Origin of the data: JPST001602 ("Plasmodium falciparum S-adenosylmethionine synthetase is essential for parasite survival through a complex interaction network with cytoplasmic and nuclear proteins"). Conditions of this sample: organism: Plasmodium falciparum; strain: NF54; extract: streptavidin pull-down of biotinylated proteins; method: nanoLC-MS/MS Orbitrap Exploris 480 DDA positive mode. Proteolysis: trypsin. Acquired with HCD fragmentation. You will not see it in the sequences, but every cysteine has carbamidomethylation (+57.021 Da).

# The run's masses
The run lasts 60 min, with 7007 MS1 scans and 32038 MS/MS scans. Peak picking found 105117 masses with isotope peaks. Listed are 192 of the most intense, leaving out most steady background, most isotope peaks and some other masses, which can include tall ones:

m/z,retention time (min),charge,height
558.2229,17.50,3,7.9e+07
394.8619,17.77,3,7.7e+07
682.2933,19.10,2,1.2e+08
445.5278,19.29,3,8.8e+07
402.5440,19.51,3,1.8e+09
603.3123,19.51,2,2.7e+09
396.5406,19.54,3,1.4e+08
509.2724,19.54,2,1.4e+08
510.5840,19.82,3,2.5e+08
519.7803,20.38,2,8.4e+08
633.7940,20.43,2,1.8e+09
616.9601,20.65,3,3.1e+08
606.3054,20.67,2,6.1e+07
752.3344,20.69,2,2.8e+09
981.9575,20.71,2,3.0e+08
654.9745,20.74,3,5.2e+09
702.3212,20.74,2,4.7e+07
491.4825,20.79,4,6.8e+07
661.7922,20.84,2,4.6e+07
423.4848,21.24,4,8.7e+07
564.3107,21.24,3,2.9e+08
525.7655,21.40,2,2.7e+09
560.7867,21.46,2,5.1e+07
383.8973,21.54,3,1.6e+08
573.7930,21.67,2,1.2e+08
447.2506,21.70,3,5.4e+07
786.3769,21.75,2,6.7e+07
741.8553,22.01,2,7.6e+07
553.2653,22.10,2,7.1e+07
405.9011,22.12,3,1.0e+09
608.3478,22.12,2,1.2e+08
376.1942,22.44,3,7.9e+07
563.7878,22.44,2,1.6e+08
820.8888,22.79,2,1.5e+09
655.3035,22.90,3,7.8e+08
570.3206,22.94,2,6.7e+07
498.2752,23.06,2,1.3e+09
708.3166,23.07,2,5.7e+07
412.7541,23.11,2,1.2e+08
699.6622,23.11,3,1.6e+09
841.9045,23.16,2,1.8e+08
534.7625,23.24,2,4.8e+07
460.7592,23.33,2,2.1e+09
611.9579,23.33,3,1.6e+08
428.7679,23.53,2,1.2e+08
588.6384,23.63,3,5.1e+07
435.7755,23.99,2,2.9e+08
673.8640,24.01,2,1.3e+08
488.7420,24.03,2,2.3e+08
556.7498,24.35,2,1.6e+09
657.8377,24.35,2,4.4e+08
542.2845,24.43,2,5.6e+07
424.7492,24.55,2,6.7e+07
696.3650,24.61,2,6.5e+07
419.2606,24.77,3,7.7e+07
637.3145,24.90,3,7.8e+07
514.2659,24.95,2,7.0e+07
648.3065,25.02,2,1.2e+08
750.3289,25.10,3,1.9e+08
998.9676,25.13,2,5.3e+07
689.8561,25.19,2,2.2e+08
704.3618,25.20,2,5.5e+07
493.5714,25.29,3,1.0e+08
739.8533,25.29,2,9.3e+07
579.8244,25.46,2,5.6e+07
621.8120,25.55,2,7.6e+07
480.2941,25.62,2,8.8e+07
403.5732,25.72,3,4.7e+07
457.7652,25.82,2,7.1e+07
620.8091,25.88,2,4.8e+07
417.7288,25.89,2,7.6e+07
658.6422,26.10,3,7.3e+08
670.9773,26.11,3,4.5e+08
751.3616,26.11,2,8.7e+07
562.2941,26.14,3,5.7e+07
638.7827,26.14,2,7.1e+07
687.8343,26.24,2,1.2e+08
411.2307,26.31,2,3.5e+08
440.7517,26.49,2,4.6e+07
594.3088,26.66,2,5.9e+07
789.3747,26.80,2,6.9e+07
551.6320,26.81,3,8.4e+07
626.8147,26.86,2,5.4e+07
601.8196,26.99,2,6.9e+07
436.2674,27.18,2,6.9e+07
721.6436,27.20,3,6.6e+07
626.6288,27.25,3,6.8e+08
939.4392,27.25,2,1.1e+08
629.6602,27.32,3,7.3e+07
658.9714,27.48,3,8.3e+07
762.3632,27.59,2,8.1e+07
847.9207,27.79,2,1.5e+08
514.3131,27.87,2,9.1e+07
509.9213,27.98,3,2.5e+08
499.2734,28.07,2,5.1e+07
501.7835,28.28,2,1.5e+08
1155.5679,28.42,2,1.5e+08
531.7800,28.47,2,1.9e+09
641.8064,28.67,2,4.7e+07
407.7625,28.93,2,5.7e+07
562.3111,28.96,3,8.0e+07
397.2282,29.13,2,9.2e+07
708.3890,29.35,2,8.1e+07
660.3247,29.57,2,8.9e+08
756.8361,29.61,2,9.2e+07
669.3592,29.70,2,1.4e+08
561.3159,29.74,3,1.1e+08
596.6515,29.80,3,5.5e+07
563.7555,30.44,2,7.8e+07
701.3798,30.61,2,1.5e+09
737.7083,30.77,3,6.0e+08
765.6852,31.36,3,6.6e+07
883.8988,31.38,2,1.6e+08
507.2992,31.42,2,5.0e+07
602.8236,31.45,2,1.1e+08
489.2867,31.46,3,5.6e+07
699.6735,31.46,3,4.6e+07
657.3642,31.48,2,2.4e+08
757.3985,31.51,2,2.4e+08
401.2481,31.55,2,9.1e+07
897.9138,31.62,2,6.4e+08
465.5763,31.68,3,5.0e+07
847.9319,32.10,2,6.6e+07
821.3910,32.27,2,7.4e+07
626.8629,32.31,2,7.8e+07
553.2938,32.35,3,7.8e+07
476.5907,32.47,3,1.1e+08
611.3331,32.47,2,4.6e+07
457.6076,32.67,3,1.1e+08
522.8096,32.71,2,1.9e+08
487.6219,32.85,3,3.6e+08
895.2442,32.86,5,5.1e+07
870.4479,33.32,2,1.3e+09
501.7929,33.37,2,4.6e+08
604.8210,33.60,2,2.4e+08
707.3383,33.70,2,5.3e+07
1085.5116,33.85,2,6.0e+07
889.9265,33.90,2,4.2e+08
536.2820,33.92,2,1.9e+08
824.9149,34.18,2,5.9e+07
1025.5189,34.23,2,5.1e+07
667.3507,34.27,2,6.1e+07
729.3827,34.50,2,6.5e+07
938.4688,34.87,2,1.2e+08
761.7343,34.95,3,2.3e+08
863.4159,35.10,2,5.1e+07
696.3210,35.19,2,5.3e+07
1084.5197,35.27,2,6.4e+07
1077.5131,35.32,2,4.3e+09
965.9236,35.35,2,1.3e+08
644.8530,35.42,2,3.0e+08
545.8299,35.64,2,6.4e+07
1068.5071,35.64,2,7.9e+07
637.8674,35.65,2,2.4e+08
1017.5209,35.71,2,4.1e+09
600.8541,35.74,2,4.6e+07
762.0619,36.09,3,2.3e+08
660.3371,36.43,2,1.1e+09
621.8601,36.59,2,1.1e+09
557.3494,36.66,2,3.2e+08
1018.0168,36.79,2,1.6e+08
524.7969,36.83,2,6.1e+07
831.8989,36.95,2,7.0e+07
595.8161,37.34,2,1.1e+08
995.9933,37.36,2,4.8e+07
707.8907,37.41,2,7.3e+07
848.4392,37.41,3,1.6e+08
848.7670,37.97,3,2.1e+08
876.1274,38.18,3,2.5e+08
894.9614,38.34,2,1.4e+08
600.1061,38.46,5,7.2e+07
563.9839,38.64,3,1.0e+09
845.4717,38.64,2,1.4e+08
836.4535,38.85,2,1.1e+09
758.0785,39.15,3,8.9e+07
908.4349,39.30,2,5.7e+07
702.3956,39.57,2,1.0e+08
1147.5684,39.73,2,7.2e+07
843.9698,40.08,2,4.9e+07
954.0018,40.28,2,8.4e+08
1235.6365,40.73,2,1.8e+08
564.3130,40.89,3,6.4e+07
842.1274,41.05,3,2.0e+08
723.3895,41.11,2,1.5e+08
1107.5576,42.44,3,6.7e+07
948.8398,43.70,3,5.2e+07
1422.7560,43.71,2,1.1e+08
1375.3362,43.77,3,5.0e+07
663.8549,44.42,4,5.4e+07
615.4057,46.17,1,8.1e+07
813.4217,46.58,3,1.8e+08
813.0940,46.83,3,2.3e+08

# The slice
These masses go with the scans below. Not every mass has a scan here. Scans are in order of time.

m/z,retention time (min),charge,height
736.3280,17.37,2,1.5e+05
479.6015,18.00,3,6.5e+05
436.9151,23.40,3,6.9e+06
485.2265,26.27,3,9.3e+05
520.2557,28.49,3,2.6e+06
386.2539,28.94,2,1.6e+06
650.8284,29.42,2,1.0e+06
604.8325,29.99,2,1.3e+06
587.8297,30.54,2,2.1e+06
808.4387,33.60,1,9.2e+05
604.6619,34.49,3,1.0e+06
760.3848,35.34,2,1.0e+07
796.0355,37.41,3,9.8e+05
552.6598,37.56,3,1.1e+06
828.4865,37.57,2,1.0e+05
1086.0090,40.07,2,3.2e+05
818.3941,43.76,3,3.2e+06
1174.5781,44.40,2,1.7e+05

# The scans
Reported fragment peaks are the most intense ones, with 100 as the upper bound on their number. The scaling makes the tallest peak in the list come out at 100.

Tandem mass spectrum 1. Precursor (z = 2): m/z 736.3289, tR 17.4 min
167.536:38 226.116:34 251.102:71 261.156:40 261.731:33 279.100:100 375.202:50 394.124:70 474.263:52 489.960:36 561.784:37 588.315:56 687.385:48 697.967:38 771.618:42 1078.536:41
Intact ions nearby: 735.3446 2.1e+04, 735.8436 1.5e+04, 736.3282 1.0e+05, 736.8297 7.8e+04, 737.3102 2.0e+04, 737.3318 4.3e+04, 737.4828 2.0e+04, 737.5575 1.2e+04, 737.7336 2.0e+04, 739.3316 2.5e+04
Potential peptides:
  YDDYNNVNVNNK (0.99)
Matched peaks: 251.102 (a2), 261.156 (y2), 279.100 (b2), 375.202 (y3), 394.124 (b3), 588.315 (y5), 687.385 (y6), 1078.536 (y9)

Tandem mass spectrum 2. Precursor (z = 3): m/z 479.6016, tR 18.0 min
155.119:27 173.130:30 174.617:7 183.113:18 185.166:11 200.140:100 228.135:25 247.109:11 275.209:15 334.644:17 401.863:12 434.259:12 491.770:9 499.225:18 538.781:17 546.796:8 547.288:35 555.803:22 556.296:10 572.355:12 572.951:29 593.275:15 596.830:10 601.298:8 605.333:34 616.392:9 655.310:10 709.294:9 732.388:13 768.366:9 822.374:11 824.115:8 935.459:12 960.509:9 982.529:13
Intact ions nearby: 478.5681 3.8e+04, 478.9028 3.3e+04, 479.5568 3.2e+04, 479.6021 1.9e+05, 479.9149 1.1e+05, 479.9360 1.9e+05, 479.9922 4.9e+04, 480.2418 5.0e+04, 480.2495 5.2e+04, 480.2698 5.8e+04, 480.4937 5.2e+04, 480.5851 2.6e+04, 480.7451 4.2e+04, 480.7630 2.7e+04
Potential peptides:
  NIVQDNHDIIKK (0.99)
Matched peaks: 200.140 (a2), 228.135 (b2), 275.209 (y2), 434.259 (y7^2), 491.770 (y8^2), 546.796 (y9-H2O^2), 547.288 (y9-NH3^2), 555.803 (y9^2), 596.830 (y10-NH3^2), 605.333 (y10^2), 616.392 (y5), 982.529 (y8)

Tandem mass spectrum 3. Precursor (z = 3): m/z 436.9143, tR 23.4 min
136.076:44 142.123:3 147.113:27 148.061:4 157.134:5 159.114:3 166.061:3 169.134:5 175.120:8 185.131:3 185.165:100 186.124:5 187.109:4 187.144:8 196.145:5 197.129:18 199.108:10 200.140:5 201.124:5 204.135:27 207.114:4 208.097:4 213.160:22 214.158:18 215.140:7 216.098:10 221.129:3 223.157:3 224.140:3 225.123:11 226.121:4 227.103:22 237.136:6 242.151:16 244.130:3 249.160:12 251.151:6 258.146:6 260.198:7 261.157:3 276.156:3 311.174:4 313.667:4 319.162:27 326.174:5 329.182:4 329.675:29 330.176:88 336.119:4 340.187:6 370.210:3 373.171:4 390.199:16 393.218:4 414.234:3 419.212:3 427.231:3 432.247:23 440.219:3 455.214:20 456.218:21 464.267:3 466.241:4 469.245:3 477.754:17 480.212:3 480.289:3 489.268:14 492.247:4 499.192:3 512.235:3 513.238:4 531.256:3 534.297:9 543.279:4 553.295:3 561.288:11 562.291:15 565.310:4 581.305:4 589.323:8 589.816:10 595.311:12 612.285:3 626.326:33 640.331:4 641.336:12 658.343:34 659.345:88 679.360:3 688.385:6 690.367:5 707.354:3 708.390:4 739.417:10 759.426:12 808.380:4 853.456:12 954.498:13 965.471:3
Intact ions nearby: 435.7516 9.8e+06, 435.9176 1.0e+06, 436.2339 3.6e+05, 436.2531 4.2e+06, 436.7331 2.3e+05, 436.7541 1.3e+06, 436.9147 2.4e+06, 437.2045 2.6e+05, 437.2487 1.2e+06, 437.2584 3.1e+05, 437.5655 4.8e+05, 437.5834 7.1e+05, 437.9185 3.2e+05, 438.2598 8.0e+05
Potential peptides:
  IQLTNIHVNEK (0.99)
Matched peaks: 147.113 (y1), 214.158 (a2), 224.140 (b2-H2O), 225.123 (b2-NH3), 242.151 (b2), 258.146 (y2-H2O), 276.156 (y2), 311.174 (LTN-H2O internal), 313.667 (y5^2), 329.182 (LTN internal), 370.210 (y6^2), 373.171 (y3-NH3), 390.199 (y3), 427.231 (y7^2), 466.241 (TNIH internal), 469.245 (y8-NH3^2), 477.754 (y8^2), 489.268 (y4), 534.297 (y9^2), 553.295 (b5-NH3), 589.323 (y10-H2O^2), 589.816 (y10-NH3^2), 626.326 (y5), 739.417 (y6), 853.456 (y7), 954.498 (y8)

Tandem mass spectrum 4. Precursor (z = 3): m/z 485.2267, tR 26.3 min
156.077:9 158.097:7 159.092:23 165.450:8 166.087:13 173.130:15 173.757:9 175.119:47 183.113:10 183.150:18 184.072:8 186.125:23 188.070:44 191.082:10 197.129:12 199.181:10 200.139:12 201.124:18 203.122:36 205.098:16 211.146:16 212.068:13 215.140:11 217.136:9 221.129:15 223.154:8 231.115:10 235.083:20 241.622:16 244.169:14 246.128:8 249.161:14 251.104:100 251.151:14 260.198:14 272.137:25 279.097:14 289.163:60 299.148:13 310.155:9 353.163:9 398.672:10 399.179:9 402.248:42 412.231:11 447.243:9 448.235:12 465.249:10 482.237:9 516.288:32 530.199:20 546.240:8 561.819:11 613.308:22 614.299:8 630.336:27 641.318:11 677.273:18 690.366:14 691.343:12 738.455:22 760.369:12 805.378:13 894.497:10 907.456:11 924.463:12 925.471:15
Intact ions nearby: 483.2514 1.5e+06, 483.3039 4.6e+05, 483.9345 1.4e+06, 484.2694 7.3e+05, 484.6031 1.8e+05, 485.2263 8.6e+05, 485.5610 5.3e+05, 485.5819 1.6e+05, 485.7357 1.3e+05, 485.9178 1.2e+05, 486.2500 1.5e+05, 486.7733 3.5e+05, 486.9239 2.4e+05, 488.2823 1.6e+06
Potential peptides:
  DYNHFFNNINR (0.99)
Matched peaks: 175.119 (y1), 251.104 (a2), 272.137 (y2-NH3), 279.097 (b2), 289.163 (y2), 399.179 (NHF internal), 402.248 (y3), 516.288 (y4), 530.199 (b4), 613.308 (y5-NH3), 630.336 (y5), 677.273 (b5), 760.369 (y6-NH3), 907.456 (y7-NH3), 924.463 (y7)

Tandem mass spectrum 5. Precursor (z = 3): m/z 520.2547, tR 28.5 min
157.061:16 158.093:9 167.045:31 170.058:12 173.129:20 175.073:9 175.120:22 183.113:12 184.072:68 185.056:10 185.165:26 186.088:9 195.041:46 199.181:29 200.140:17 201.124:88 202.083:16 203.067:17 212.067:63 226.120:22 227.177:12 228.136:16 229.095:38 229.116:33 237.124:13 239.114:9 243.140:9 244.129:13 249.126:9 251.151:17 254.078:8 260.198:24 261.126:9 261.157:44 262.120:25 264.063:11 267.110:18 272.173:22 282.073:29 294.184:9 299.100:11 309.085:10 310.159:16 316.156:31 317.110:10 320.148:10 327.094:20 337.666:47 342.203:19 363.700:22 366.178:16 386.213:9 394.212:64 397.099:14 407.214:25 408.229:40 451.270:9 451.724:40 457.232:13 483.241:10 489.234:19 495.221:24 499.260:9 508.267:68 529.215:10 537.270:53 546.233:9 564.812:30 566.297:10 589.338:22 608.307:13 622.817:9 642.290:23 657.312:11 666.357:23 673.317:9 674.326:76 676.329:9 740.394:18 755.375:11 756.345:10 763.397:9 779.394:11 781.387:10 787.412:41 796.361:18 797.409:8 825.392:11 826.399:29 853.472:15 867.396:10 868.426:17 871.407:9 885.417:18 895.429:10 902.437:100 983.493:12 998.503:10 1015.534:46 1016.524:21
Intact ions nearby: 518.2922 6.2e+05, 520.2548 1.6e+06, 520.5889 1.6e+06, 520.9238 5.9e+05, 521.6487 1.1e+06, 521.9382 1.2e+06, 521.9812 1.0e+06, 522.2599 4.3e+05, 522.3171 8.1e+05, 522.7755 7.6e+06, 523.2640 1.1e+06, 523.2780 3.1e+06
Potential peptides:
  NNSDLLDIHEFNK (0.99)
Matched peaks: 212.067 (b2-NH3), 229.095 (b2), 244.129 (y2-NH3), 261.157 (y2), 299.100 (b3-NH3), 317.110 (NSD internal), 337.666 (y5^2), 342.203 (DLL internal), 366.178 (DIH internal), 394.212 (y6^2), 408.229 (y3), 451.724 (y7^2), 457.232 (DLLD internal), 495.221 (DIHE internal), 499.260 (y8-H2O^2), 508.267 (y8^2), 537.270 (y4), 564.812 (y9^2), 657.312 (b6), 674.326 (y5), 787.412 (y6), 868.426 (b8-NH3), 885.417 (b8), 902.437 (y7), 998.503 (y8-NH3), 1015.534 (y8)

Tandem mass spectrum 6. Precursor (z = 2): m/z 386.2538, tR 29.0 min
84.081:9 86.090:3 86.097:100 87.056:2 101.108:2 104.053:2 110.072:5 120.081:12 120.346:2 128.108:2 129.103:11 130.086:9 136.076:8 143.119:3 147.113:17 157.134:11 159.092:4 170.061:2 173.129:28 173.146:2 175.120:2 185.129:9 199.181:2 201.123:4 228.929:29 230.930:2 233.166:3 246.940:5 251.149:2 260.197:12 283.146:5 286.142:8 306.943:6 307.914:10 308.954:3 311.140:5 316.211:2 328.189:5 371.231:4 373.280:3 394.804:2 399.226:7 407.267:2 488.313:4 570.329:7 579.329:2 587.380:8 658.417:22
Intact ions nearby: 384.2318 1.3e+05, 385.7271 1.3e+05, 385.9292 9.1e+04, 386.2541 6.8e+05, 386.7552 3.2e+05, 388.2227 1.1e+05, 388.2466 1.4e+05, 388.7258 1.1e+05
Potential peptides:
  IAVDILK (0.99)
Matched peaks: 84.081 (imm. K-NH3), 86.097 (imm. L/I), 101.108 (imm. K), 129.103 (y1-H2O), 130.086 (y1-NH3), 147.113 (y1), 157.134 (a2), 185.129 (b2), 260.197 (y2), 286.142 (AVD internal), 328.189 (VDI internal), 371.231 (a4), 373.280 (y3), 399.226 (b4), 488.313 (y4), 587.380 (y5), 658.417 (y6)

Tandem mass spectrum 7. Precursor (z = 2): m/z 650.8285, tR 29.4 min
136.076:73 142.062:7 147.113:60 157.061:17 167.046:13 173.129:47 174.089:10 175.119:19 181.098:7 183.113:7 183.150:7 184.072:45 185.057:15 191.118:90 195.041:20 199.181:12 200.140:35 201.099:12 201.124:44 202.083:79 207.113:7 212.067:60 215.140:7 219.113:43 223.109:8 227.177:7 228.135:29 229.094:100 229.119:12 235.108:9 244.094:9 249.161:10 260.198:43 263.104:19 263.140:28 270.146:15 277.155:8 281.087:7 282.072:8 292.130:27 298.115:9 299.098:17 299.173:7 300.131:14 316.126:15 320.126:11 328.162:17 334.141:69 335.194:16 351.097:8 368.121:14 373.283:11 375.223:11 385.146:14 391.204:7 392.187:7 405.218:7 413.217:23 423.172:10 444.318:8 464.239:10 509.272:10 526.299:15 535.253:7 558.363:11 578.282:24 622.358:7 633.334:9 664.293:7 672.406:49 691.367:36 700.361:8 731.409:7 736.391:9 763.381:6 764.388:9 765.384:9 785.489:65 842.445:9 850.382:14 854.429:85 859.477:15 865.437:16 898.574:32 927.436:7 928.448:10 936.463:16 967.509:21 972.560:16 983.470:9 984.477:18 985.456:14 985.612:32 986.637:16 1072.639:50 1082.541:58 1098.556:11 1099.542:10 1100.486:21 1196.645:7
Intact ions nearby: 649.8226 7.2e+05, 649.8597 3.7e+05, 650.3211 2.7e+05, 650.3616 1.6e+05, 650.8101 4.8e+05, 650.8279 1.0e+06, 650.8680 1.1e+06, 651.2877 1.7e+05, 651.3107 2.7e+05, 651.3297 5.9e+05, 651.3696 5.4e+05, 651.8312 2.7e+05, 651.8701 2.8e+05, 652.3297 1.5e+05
Potential peptides:
  AFDIYLNESTK (0.99)
Matched peaks: 136.076 (imm. Y), 147.113 (y1), 191.118 (a2), 219.113 (b2), 334.141 (b3), 335.194 (y3), 464.239 (y4), 578.282 (y5), 691.367 (y6), 854.429 (y7), 967.509 (y8), 1082.541 (y9)
Apparently also in the isolation window: NNSSLLNNAIIK/2 at m/z 650.87, with 229.094 (b2), 260.198 (y2), 316.126 (b3), 373.283 (y3), 444.318 (y4), 558.363 (y5), 672.406 (y6), 785.489 (y7), 898.574 (y8), 928.448 (b9), 985.612 (y9), 1072.639 (y10)

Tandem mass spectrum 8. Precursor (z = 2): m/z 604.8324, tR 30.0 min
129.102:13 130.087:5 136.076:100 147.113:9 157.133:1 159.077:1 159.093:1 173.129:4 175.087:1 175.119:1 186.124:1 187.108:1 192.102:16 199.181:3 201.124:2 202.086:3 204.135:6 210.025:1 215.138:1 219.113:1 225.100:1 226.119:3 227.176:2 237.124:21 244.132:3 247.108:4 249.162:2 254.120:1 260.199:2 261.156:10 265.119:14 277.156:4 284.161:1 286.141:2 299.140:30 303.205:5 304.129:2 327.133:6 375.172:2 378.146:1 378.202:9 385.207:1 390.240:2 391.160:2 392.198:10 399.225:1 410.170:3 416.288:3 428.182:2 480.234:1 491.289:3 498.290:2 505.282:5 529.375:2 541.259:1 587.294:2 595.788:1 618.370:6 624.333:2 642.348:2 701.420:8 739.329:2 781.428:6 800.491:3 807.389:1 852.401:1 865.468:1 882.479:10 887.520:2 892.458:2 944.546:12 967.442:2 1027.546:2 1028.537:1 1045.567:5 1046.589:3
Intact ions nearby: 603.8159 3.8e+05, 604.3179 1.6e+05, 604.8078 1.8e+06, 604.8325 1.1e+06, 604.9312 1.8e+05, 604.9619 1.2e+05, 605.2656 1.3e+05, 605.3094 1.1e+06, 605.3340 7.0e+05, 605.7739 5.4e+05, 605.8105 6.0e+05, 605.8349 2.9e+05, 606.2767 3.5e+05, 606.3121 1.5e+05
Potential peptides:
  YTGSVGDLLVGK (0.99)
Matched peaks: 129.102 (y1-H2O), 130.087 (y1-NH3), 136.076 (imm. Y), 147.113 (y1), 159.077 (TG internal), 186.124 (y2-H2O), 187.108 (y2-NH3), 199.181 (LL-CO internal), 204.135 (y2), 226.119 (GSV-H2O internal), 227.176 (LL internal), 237.124 (a2), 244.132 (GSV internal), 247.108 (b2-H2O), 265.119 (b2), 286.141 (GDL internal), 303.205 (y3), 304.129 (b3-H2O), 385.207 (VGDL internal), 391.160 (b4-H2O), 399.225 (GDLL internal), 416.288 (y4), 529.375 (y5), 701.420 (y7), 800.491 (y8), 887.520 (y9), 944.546 (y10)
Apparently also in the isolation window: YYTYLIMNK/2 at m/z 604.81, with 261.156 (y2), 327.133 (b2), 392.198 (y3), 428.182 (b3), 505.282 (y4), 618.370 (y5), 781.428 (y6), 882.479 (y7)

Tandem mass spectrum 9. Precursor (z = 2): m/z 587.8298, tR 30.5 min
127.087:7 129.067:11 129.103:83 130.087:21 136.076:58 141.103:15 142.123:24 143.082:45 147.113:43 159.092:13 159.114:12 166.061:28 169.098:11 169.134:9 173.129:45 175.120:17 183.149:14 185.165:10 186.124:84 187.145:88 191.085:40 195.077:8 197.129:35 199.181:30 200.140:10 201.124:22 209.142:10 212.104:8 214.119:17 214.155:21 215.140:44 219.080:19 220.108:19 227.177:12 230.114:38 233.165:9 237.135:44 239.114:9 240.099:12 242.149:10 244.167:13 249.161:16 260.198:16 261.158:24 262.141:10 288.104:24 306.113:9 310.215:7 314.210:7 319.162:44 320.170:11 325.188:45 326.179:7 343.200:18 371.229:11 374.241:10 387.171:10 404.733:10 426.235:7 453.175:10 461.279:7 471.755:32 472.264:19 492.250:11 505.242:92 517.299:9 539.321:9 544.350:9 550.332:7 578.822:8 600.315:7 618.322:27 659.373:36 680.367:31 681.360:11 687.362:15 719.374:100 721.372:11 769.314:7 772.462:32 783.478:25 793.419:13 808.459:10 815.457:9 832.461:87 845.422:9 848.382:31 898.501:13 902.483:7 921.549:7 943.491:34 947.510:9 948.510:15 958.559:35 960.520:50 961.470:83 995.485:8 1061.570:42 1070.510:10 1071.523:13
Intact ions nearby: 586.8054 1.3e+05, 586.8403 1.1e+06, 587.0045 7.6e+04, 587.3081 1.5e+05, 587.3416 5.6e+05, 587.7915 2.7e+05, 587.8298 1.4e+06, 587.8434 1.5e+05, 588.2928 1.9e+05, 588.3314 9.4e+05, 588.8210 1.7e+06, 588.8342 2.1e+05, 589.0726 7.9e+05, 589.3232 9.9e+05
Potential peptides:
  ITQITIWGDK (0.99)
Matched peaks: 129.103 (y1-H2O), 130.087 (y1-NH3), 147.113 (y1), 159.092 (imm. W), 187.145 (a2), 197.129 (b2-H2O), 215.140 (b2), 262.141 (y2), 319.162 (y3), 325.188 (b3-H2O), 343.200 (b3), 471.755 (y8-H2O^2), 505.242 (y4), 539.321 (b5-H2O), 578.822 (prec-H2O^2), 600.315 (y5-H2O), 618.322 (y5), 719.374 (y6), 832.461 (y7), 943.491 (y8-NH3), 960.520 (y8), 1061.570 (y9)
Apparently also in the isolation window: VHTVLISTQHAEDIKYEQLK/4 at m/z 588.82, with 237.135 (b2), 260.198 (y2), 517.299 (y4), 680.367 (y5), 808.459 (y6), 921.549 (y7)

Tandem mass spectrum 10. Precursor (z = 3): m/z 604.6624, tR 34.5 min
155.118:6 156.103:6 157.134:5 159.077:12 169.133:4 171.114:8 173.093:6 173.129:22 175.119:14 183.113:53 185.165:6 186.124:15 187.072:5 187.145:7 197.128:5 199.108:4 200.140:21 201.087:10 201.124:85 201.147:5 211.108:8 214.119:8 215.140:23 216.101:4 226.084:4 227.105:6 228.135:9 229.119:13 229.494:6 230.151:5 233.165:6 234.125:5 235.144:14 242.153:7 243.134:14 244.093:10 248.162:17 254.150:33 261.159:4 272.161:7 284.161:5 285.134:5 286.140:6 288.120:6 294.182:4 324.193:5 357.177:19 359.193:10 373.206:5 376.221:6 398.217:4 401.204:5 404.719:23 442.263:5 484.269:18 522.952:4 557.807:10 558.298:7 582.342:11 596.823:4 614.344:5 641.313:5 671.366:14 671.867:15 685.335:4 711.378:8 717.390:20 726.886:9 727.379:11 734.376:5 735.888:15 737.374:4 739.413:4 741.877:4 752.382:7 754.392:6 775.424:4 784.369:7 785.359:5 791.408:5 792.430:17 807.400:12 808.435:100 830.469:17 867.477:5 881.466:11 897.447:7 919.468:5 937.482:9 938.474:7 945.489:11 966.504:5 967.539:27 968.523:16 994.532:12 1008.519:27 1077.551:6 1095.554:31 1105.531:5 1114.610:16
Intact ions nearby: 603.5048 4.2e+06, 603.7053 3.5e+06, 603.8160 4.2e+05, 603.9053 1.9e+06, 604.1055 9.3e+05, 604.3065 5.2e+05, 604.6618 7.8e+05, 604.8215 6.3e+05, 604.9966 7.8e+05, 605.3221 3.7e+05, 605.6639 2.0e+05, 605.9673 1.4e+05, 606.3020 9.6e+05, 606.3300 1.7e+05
Potential peptides:
  EVLENIFHINNIQTK (0.99)
Matched peaks: 201.124 (a2), 211.108 (b2-H2O), 229.119 (b2), 230.151 (y2-H2O), 248.162 (y2), 324.193 (b3-H2O), 357.177 (LEN internal), 359.193 (y6^2), 376.221 (y3), 398.217 (IFH internal), 484.269 (y8^2), 557.807 (y9^2), 614.344 (y10^2), 671.366 (y11^2), 671.867 (y11^2 isotope), 717.390 (y6), 726.886 (y12-H2O^2), 727.379 (y12-NH3^2), 735.888 (y12^2), 792.430 (y13^2), 830.469 (y7), 967.539 (y8), 1114.610 (y9)

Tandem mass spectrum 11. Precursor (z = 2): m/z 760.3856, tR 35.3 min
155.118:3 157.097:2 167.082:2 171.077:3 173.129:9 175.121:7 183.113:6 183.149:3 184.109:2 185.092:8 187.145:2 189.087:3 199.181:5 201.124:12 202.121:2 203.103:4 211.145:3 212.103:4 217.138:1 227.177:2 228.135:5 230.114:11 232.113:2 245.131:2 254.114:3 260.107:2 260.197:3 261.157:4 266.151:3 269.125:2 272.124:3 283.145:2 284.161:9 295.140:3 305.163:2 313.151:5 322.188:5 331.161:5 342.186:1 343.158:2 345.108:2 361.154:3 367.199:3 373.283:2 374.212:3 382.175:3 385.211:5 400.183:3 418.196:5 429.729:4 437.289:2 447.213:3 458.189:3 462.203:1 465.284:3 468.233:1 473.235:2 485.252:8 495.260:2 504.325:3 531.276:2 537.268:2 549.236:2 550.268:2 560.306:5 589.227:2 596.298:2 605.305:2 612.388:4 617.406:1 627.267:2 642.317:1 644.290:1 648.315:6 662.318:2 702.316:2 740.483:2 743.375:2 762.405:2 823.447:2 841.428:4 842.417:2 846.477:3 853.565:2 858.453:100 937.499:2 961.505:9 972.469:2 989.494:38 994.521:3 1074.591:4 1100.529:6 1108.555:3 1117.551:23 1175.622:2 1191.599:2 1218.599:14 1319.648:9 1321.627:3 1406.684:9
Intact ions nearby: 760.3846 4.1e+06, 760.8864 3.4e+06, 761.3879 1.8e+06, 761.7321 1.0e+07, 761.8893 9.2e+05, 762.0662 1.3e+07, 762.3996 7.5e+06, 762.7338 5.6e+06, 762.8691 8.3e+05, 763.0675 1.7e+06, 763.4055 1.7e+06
Potential peptides:
  ISTTQMPLYYFR (0.99)
Matched peaks: 171.077 (ST-H2O internal), 173.129 (a2), 175.121 (y1), 183.113 (b2-H2O), 183.149 (PL-CO internal), 185.092 (TT-H2O internal), 189.087 (ST internal), 201.124 (b2), 202.121 (TQ-CO internal), 203.103 (TT internal), 211.145 (PL internal), 212.103 (TQ-H2O internal), 230.114 (TQ internal), 232.113 (QM-CO internal), 260.107 (QM internal), 284.161 (b3-H2O), 305.163 (y2-NH3), 313.151 (TTQ-H2O internal), 322.188 (y2), 331.161 (TTQ internal), 342.186 (MPL internal), 361.154 (TQM internal), 385.211 (b4-H2O), 418.196 (STTQ internal), 429.729 (y6^2), 462.203 (TTQM internal), 485.252 (y3), 531.276 (b5), 537.268 (PLYY internal), 648.315 (y4), 662.318 (b6), 841.428 (y6-NH3), 858.453 (y6), 972.469 (y7-NH3), 989.494 (y7), 1100.529 (y8-NH3), 1117.551 (y8), 1218.599 (y9), 1319.648 (y10), 1406.684 (y11)

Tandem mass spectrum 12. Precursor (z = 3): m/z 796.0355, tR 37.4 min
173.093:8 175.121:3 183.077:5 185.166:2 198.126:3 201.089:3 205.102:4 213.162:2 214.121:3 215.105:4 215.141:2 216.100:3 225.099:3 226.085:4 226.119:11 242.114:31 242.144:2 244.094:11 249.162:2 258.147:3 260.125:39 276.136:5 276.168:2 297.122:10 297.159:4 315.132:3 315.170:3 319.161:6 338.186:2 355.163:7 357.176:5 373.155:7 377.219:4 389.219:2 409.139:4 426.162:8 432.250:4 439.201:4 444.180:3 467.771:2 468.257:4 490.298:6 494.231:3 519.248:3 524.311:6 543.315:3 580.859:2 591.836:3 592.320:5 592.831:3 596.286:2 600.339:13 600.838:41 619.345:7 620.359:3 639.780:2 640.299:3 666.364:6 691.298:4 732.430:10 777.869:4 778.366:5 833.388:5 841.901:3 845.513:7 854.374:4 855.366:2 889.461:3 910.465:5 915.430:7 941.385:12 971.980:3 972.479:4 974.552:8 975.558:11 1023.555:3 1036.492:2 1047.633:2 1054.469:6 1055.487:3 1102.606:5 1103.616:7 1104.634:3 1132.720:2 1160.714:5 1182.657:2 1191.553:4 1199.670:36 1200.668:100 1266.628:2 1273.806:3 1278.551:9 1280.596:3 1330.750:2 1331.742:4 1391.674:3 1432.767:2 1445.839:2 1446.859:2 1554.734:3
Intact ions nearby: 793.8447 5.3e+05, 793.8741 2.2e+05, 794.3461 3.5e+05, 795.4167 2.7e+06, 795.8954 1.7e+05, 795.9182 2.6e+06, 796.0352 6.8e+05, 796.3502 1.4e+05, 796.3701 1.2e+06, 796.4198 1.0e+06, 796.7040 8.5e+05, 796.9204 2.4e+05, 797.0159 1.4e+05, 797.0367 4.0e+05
Potential peptides:
  EANELFQYISHISYGDNEEK (0.99)
Matched peaks: 173.093 (a2), 183.077 (b2-H2O), 201.089 (b2), 258.147 (y2-H2O), 260.125 (y4^2), 297.122 (b3-H2O), 315.132 (b3), 338.186 (ISH internal), 389.219 (LFQ internal), 426.162 (b4-H2O), 439.201 (FQY internal), 444.180 (b4), 519.248 (y4), 639.780 (y11^2), 691.298 (y6), 777.869 (y13^2), 778.366 (y13^2 isotope), 833.388 (y14-NH3^2), 841.901 (y14^2), 854.374 (y7), 915.430 (y15^2), 941.385 (y8), 971.980 (y16^2), 972.479 (y16^2 isotope), 1036.492 (y17^2), 1054.469 (y9), 1191.553 (y10), 1278.551 (y11), 1391.674 (y12), 1554.734 (y13)

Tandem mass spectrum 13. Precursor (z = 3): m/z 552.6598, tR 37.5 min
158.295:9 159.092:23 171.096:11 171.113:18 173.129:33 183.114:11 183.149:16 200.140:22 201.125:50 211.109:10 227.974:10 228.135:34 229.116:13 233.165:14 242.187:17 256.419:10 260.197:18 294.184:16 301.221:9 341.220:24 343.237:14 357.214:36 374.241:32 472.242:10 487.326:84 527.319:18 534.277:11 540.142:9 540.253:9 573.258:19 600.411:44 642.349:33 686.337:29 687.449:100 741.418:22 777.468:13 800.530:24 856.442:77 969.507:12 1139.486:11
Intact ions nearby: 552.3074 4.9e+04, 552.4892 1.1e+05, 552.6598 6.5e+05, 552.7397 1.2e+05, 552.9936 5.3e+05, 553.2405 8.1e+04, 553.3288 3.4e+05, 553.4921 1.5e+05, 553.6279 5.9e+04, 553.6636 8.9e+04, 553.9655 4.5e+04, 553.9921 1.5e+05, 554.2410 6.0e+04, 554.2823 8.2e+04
Potential peptides:
  GLLKDDVDLSLLNIK (0.99)
Matched peaks: 171.113 (b2), 173.129 (LS-CO internal), 183.114 (LS-H2O internal), 200.140 (LN-CO internal), 201.125 (LS internal), 228.135 (LN internal), 242.187 (y2-H2O), 260.197 (y2), 341.220 (LLN internal), 357.214 (y3-NH3), 374.241 (y3), 472.242 (LKDD internal), 487.326 (y4), 527.319 (b5), 600.411 (y5), 642.349 (b6), 687.449 (y6), 741.418 (b7), 800.530 (y7), 856.442 (b8)

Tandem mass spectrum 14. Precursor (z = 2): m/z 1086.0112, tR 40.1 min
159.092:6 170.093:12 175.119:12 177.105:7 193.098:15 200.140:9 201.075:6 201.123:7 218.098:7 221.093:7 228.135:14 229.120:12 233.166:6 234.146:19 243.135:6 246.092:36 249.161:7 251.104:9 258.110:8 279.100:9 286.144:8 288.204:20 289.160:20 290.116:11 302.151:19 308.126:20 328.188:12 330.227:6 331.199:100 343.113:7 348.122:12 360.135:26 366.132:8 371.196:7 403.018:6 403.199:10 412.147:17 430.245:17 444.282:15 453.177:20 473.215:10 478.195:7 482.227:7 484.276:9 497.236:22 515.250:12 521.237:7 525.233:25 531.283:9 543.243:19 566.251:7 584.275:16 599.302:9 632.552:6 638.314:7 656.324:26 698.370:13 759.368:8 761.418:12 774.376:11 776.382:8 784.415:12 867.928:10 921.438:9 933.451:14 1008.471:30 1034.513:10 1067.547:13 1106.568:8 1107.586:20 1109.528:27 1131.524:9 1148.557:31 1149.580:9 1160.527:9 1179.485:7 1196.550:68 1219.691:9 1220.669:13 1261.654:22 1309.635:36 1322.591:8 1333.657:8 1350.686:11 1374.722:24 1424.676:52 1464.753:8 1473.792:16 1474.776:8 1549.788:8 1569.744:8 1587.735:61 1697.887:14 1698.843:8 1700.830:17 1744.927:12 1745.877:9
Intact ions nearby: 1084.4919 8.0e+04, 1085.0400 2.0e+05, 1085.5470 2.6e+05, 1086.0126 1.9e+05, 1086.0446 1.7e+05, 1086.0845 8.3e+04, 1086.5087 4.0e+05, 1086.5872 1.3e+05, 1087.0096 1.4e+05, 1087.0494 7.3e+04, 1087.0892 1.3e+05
Potential peptides:
  GYSYLYDLSTSFNELENR (0.90)
Matched peaks: 175.119 (y1), 193.098 (a2), 221.093 (b2), 289.160 (y2), 290.116 (b3-H2O), 308.126 (b3), 453.177 (b4-H2O), 478.195 (SFNE internal), 531.283 (y4), 566.251 (b5-H2O), 584.275 (b5), 774.376 (y6), 921.438 (y7), 1008.471 (y8), 1109.528 (y9), 1196.550 (y10), 1309.635 (y11), 1424.676 (y12), 1569.744 (y13-H2O), 1587.735 (y13), 1700.830 (y14)
Apparently also in the isolation window: EVVVGDVVLINTGDSISADLR/2 at m/z 1086.09, with 229.120 (b2), 288.204 (y2), 328.188 (b3), 484.276 (b5), 599.302 (b6), 698.370 (b7), 761.418 (y7), 1034.513 (y10), 1148.557 (y11), 1374.722 (y13), 1473.792 (y14)

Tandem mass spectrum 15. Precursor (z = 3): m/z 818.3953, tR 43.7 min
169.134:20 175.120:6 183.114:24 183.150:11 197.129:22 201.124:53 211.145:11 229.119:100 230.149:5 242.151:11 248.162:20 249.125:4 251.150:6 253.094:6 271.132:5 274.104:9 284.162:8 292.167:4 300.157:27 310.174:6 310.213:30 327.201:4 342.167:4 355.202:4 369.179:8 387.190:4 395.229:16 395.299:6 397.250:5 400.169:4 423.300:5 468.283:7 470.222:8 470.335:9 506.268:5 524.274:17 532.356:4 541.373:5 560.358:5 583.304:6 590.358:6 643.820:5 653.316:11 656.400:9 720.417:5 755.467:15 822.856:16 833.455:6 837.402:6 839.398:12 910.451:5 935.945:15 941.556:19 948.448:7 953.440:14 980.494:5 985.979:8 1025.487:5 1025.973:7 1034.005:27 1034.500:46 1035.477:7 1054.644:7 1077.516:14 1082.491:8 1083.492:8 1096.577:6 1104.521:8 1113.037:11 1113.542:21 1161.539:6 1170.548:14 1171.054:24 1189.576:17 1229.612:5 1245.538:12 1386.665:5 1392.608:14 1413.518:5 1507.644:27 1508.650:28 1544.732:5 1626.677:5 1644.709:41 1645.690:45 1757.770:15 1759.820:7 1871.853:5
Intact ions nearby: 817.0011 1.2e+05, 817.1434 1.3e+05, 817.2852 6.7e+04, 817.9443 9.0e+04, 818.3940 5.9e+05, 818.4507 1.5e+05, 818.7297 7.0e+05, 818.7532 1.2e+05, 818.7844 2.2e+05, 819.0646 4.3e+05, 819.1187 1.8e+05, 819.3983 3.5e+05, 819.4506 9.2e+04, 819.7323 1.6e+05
Potential peptides:
  IDASPVLLHDFYENWEEFTK (0.99)
Matched peaks: 169.134 (PV-CO internal), 197.129 (PV internal), 201.124 (a2), 229.119 (b2), 230.149 (y2-H2O), 248.162 (y2), 249.125 (FT internal), 251.150 (LH internal), 253.094 (HD internal), 274.104 (DAS internal), 284.162 (SPV internal), 300.157 (b3), 310.213 (PVL internal), 355.202 (ASPV internal), 369.179 (b4-H2O), 387.190 (b4), 395.229 (y3), 423.300 (PVLL internal), 506.268 (y4-H2O), 524.274 (y4), 560.358 (PVLLH internal), 583.304 (b6), 653.316 (y5), 822.856 (y12^2), 839.398 (y6), 935.945 (y14^2), 953.440 (y7), 1025.487 (y16-NH3^2), 1034.005 (y16^2), 1034.500 (y16^2 isotope), 1077.516 (y17^2), 1082.491 (y8), 1083.492 (y8 isotope), 1104.521 (y18-NH3^2), 1113.037 (y18^2), 1113.542 (y18^2 isotope), 1161.539 (y19-H2O^2), 1170.548 (y19^2), 1171.054 (y19^2 isotope), 1245.538 (y9), 1392.608 (y10), 1507.644 (y11), 1508.650 (y11 isotope), 1626.677 (y12-H2O), 1644.709 (y12), 1757.770 (y13)
Apparently also in the isolation window: LQYKPLSDEDPLLWVDAPLIK/3 at m/z 818.45, with 242.151 (b2), 470.335 (y4), 541.373 (y5), 656.400 (y6), 755.467 (y7), 941.556 (y8), 1189.576 (b10)

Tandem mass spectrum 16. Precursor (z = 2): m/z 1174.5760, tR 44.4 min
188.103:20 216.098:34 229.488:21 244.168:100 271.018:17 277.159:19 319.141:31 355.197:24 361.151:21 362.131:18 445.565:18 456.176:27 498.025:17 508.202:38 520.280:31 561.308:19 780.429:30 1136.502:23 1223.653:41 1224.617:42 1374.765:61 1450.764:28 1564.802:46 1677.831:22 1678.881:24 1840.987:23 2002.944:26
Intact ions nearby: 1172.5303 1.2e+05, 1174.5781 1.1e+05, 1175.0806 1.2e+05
Potential peptides:
  NTYEYLNNIDNTIFIFEPK (0.90)
Matched peaks: 188.103 (a2), 216.098 (b2), 244.168 (y2), 355.197 (y3-H2O), 361.151 (b3-H2O), 362.131 (b3-NH3), 456.176 (YEY internal), 508.202 (b4), 520.280 (y4), 780.429 (y6), 1223.653 (y10), 1450.764 (y12), 1564.802 (y13)

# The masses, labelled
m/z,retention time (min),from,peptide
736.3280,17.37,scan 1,YDDYNNVNVNNK
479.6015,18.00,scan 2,NIVQDNHDIIKK
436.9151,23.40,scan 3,IQLTNIHVNEK
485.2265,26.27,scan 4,DYNHFFNNINR
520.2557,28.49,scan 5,NNSDLLDIHEFNK
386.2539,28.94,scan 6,IAVDILK
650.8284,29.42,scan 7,AFDIYLNESTK
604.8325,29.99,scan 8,YTGSVGDLLVGK
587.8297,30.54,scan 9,ITQITIWGDK
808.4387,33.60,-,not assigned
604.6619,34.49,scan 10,EVLENIFHINNIQTK
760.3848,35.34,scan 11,ISTTQMPLYYFR
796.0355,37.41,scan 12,EANELFQYISHISYGDNEEK
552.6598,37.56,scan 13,GLLKDDVDLSLLNIK
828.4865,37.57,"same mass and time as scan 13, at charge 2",GLLKDDVDLSLLNIK
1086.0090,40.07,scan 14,GYSYLYDLSTSFNELENR
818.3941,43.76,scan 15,IDASPVLLHDFYENWEEFTK
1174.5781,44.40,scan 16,NTYEYLNNIDNTIFIFEPK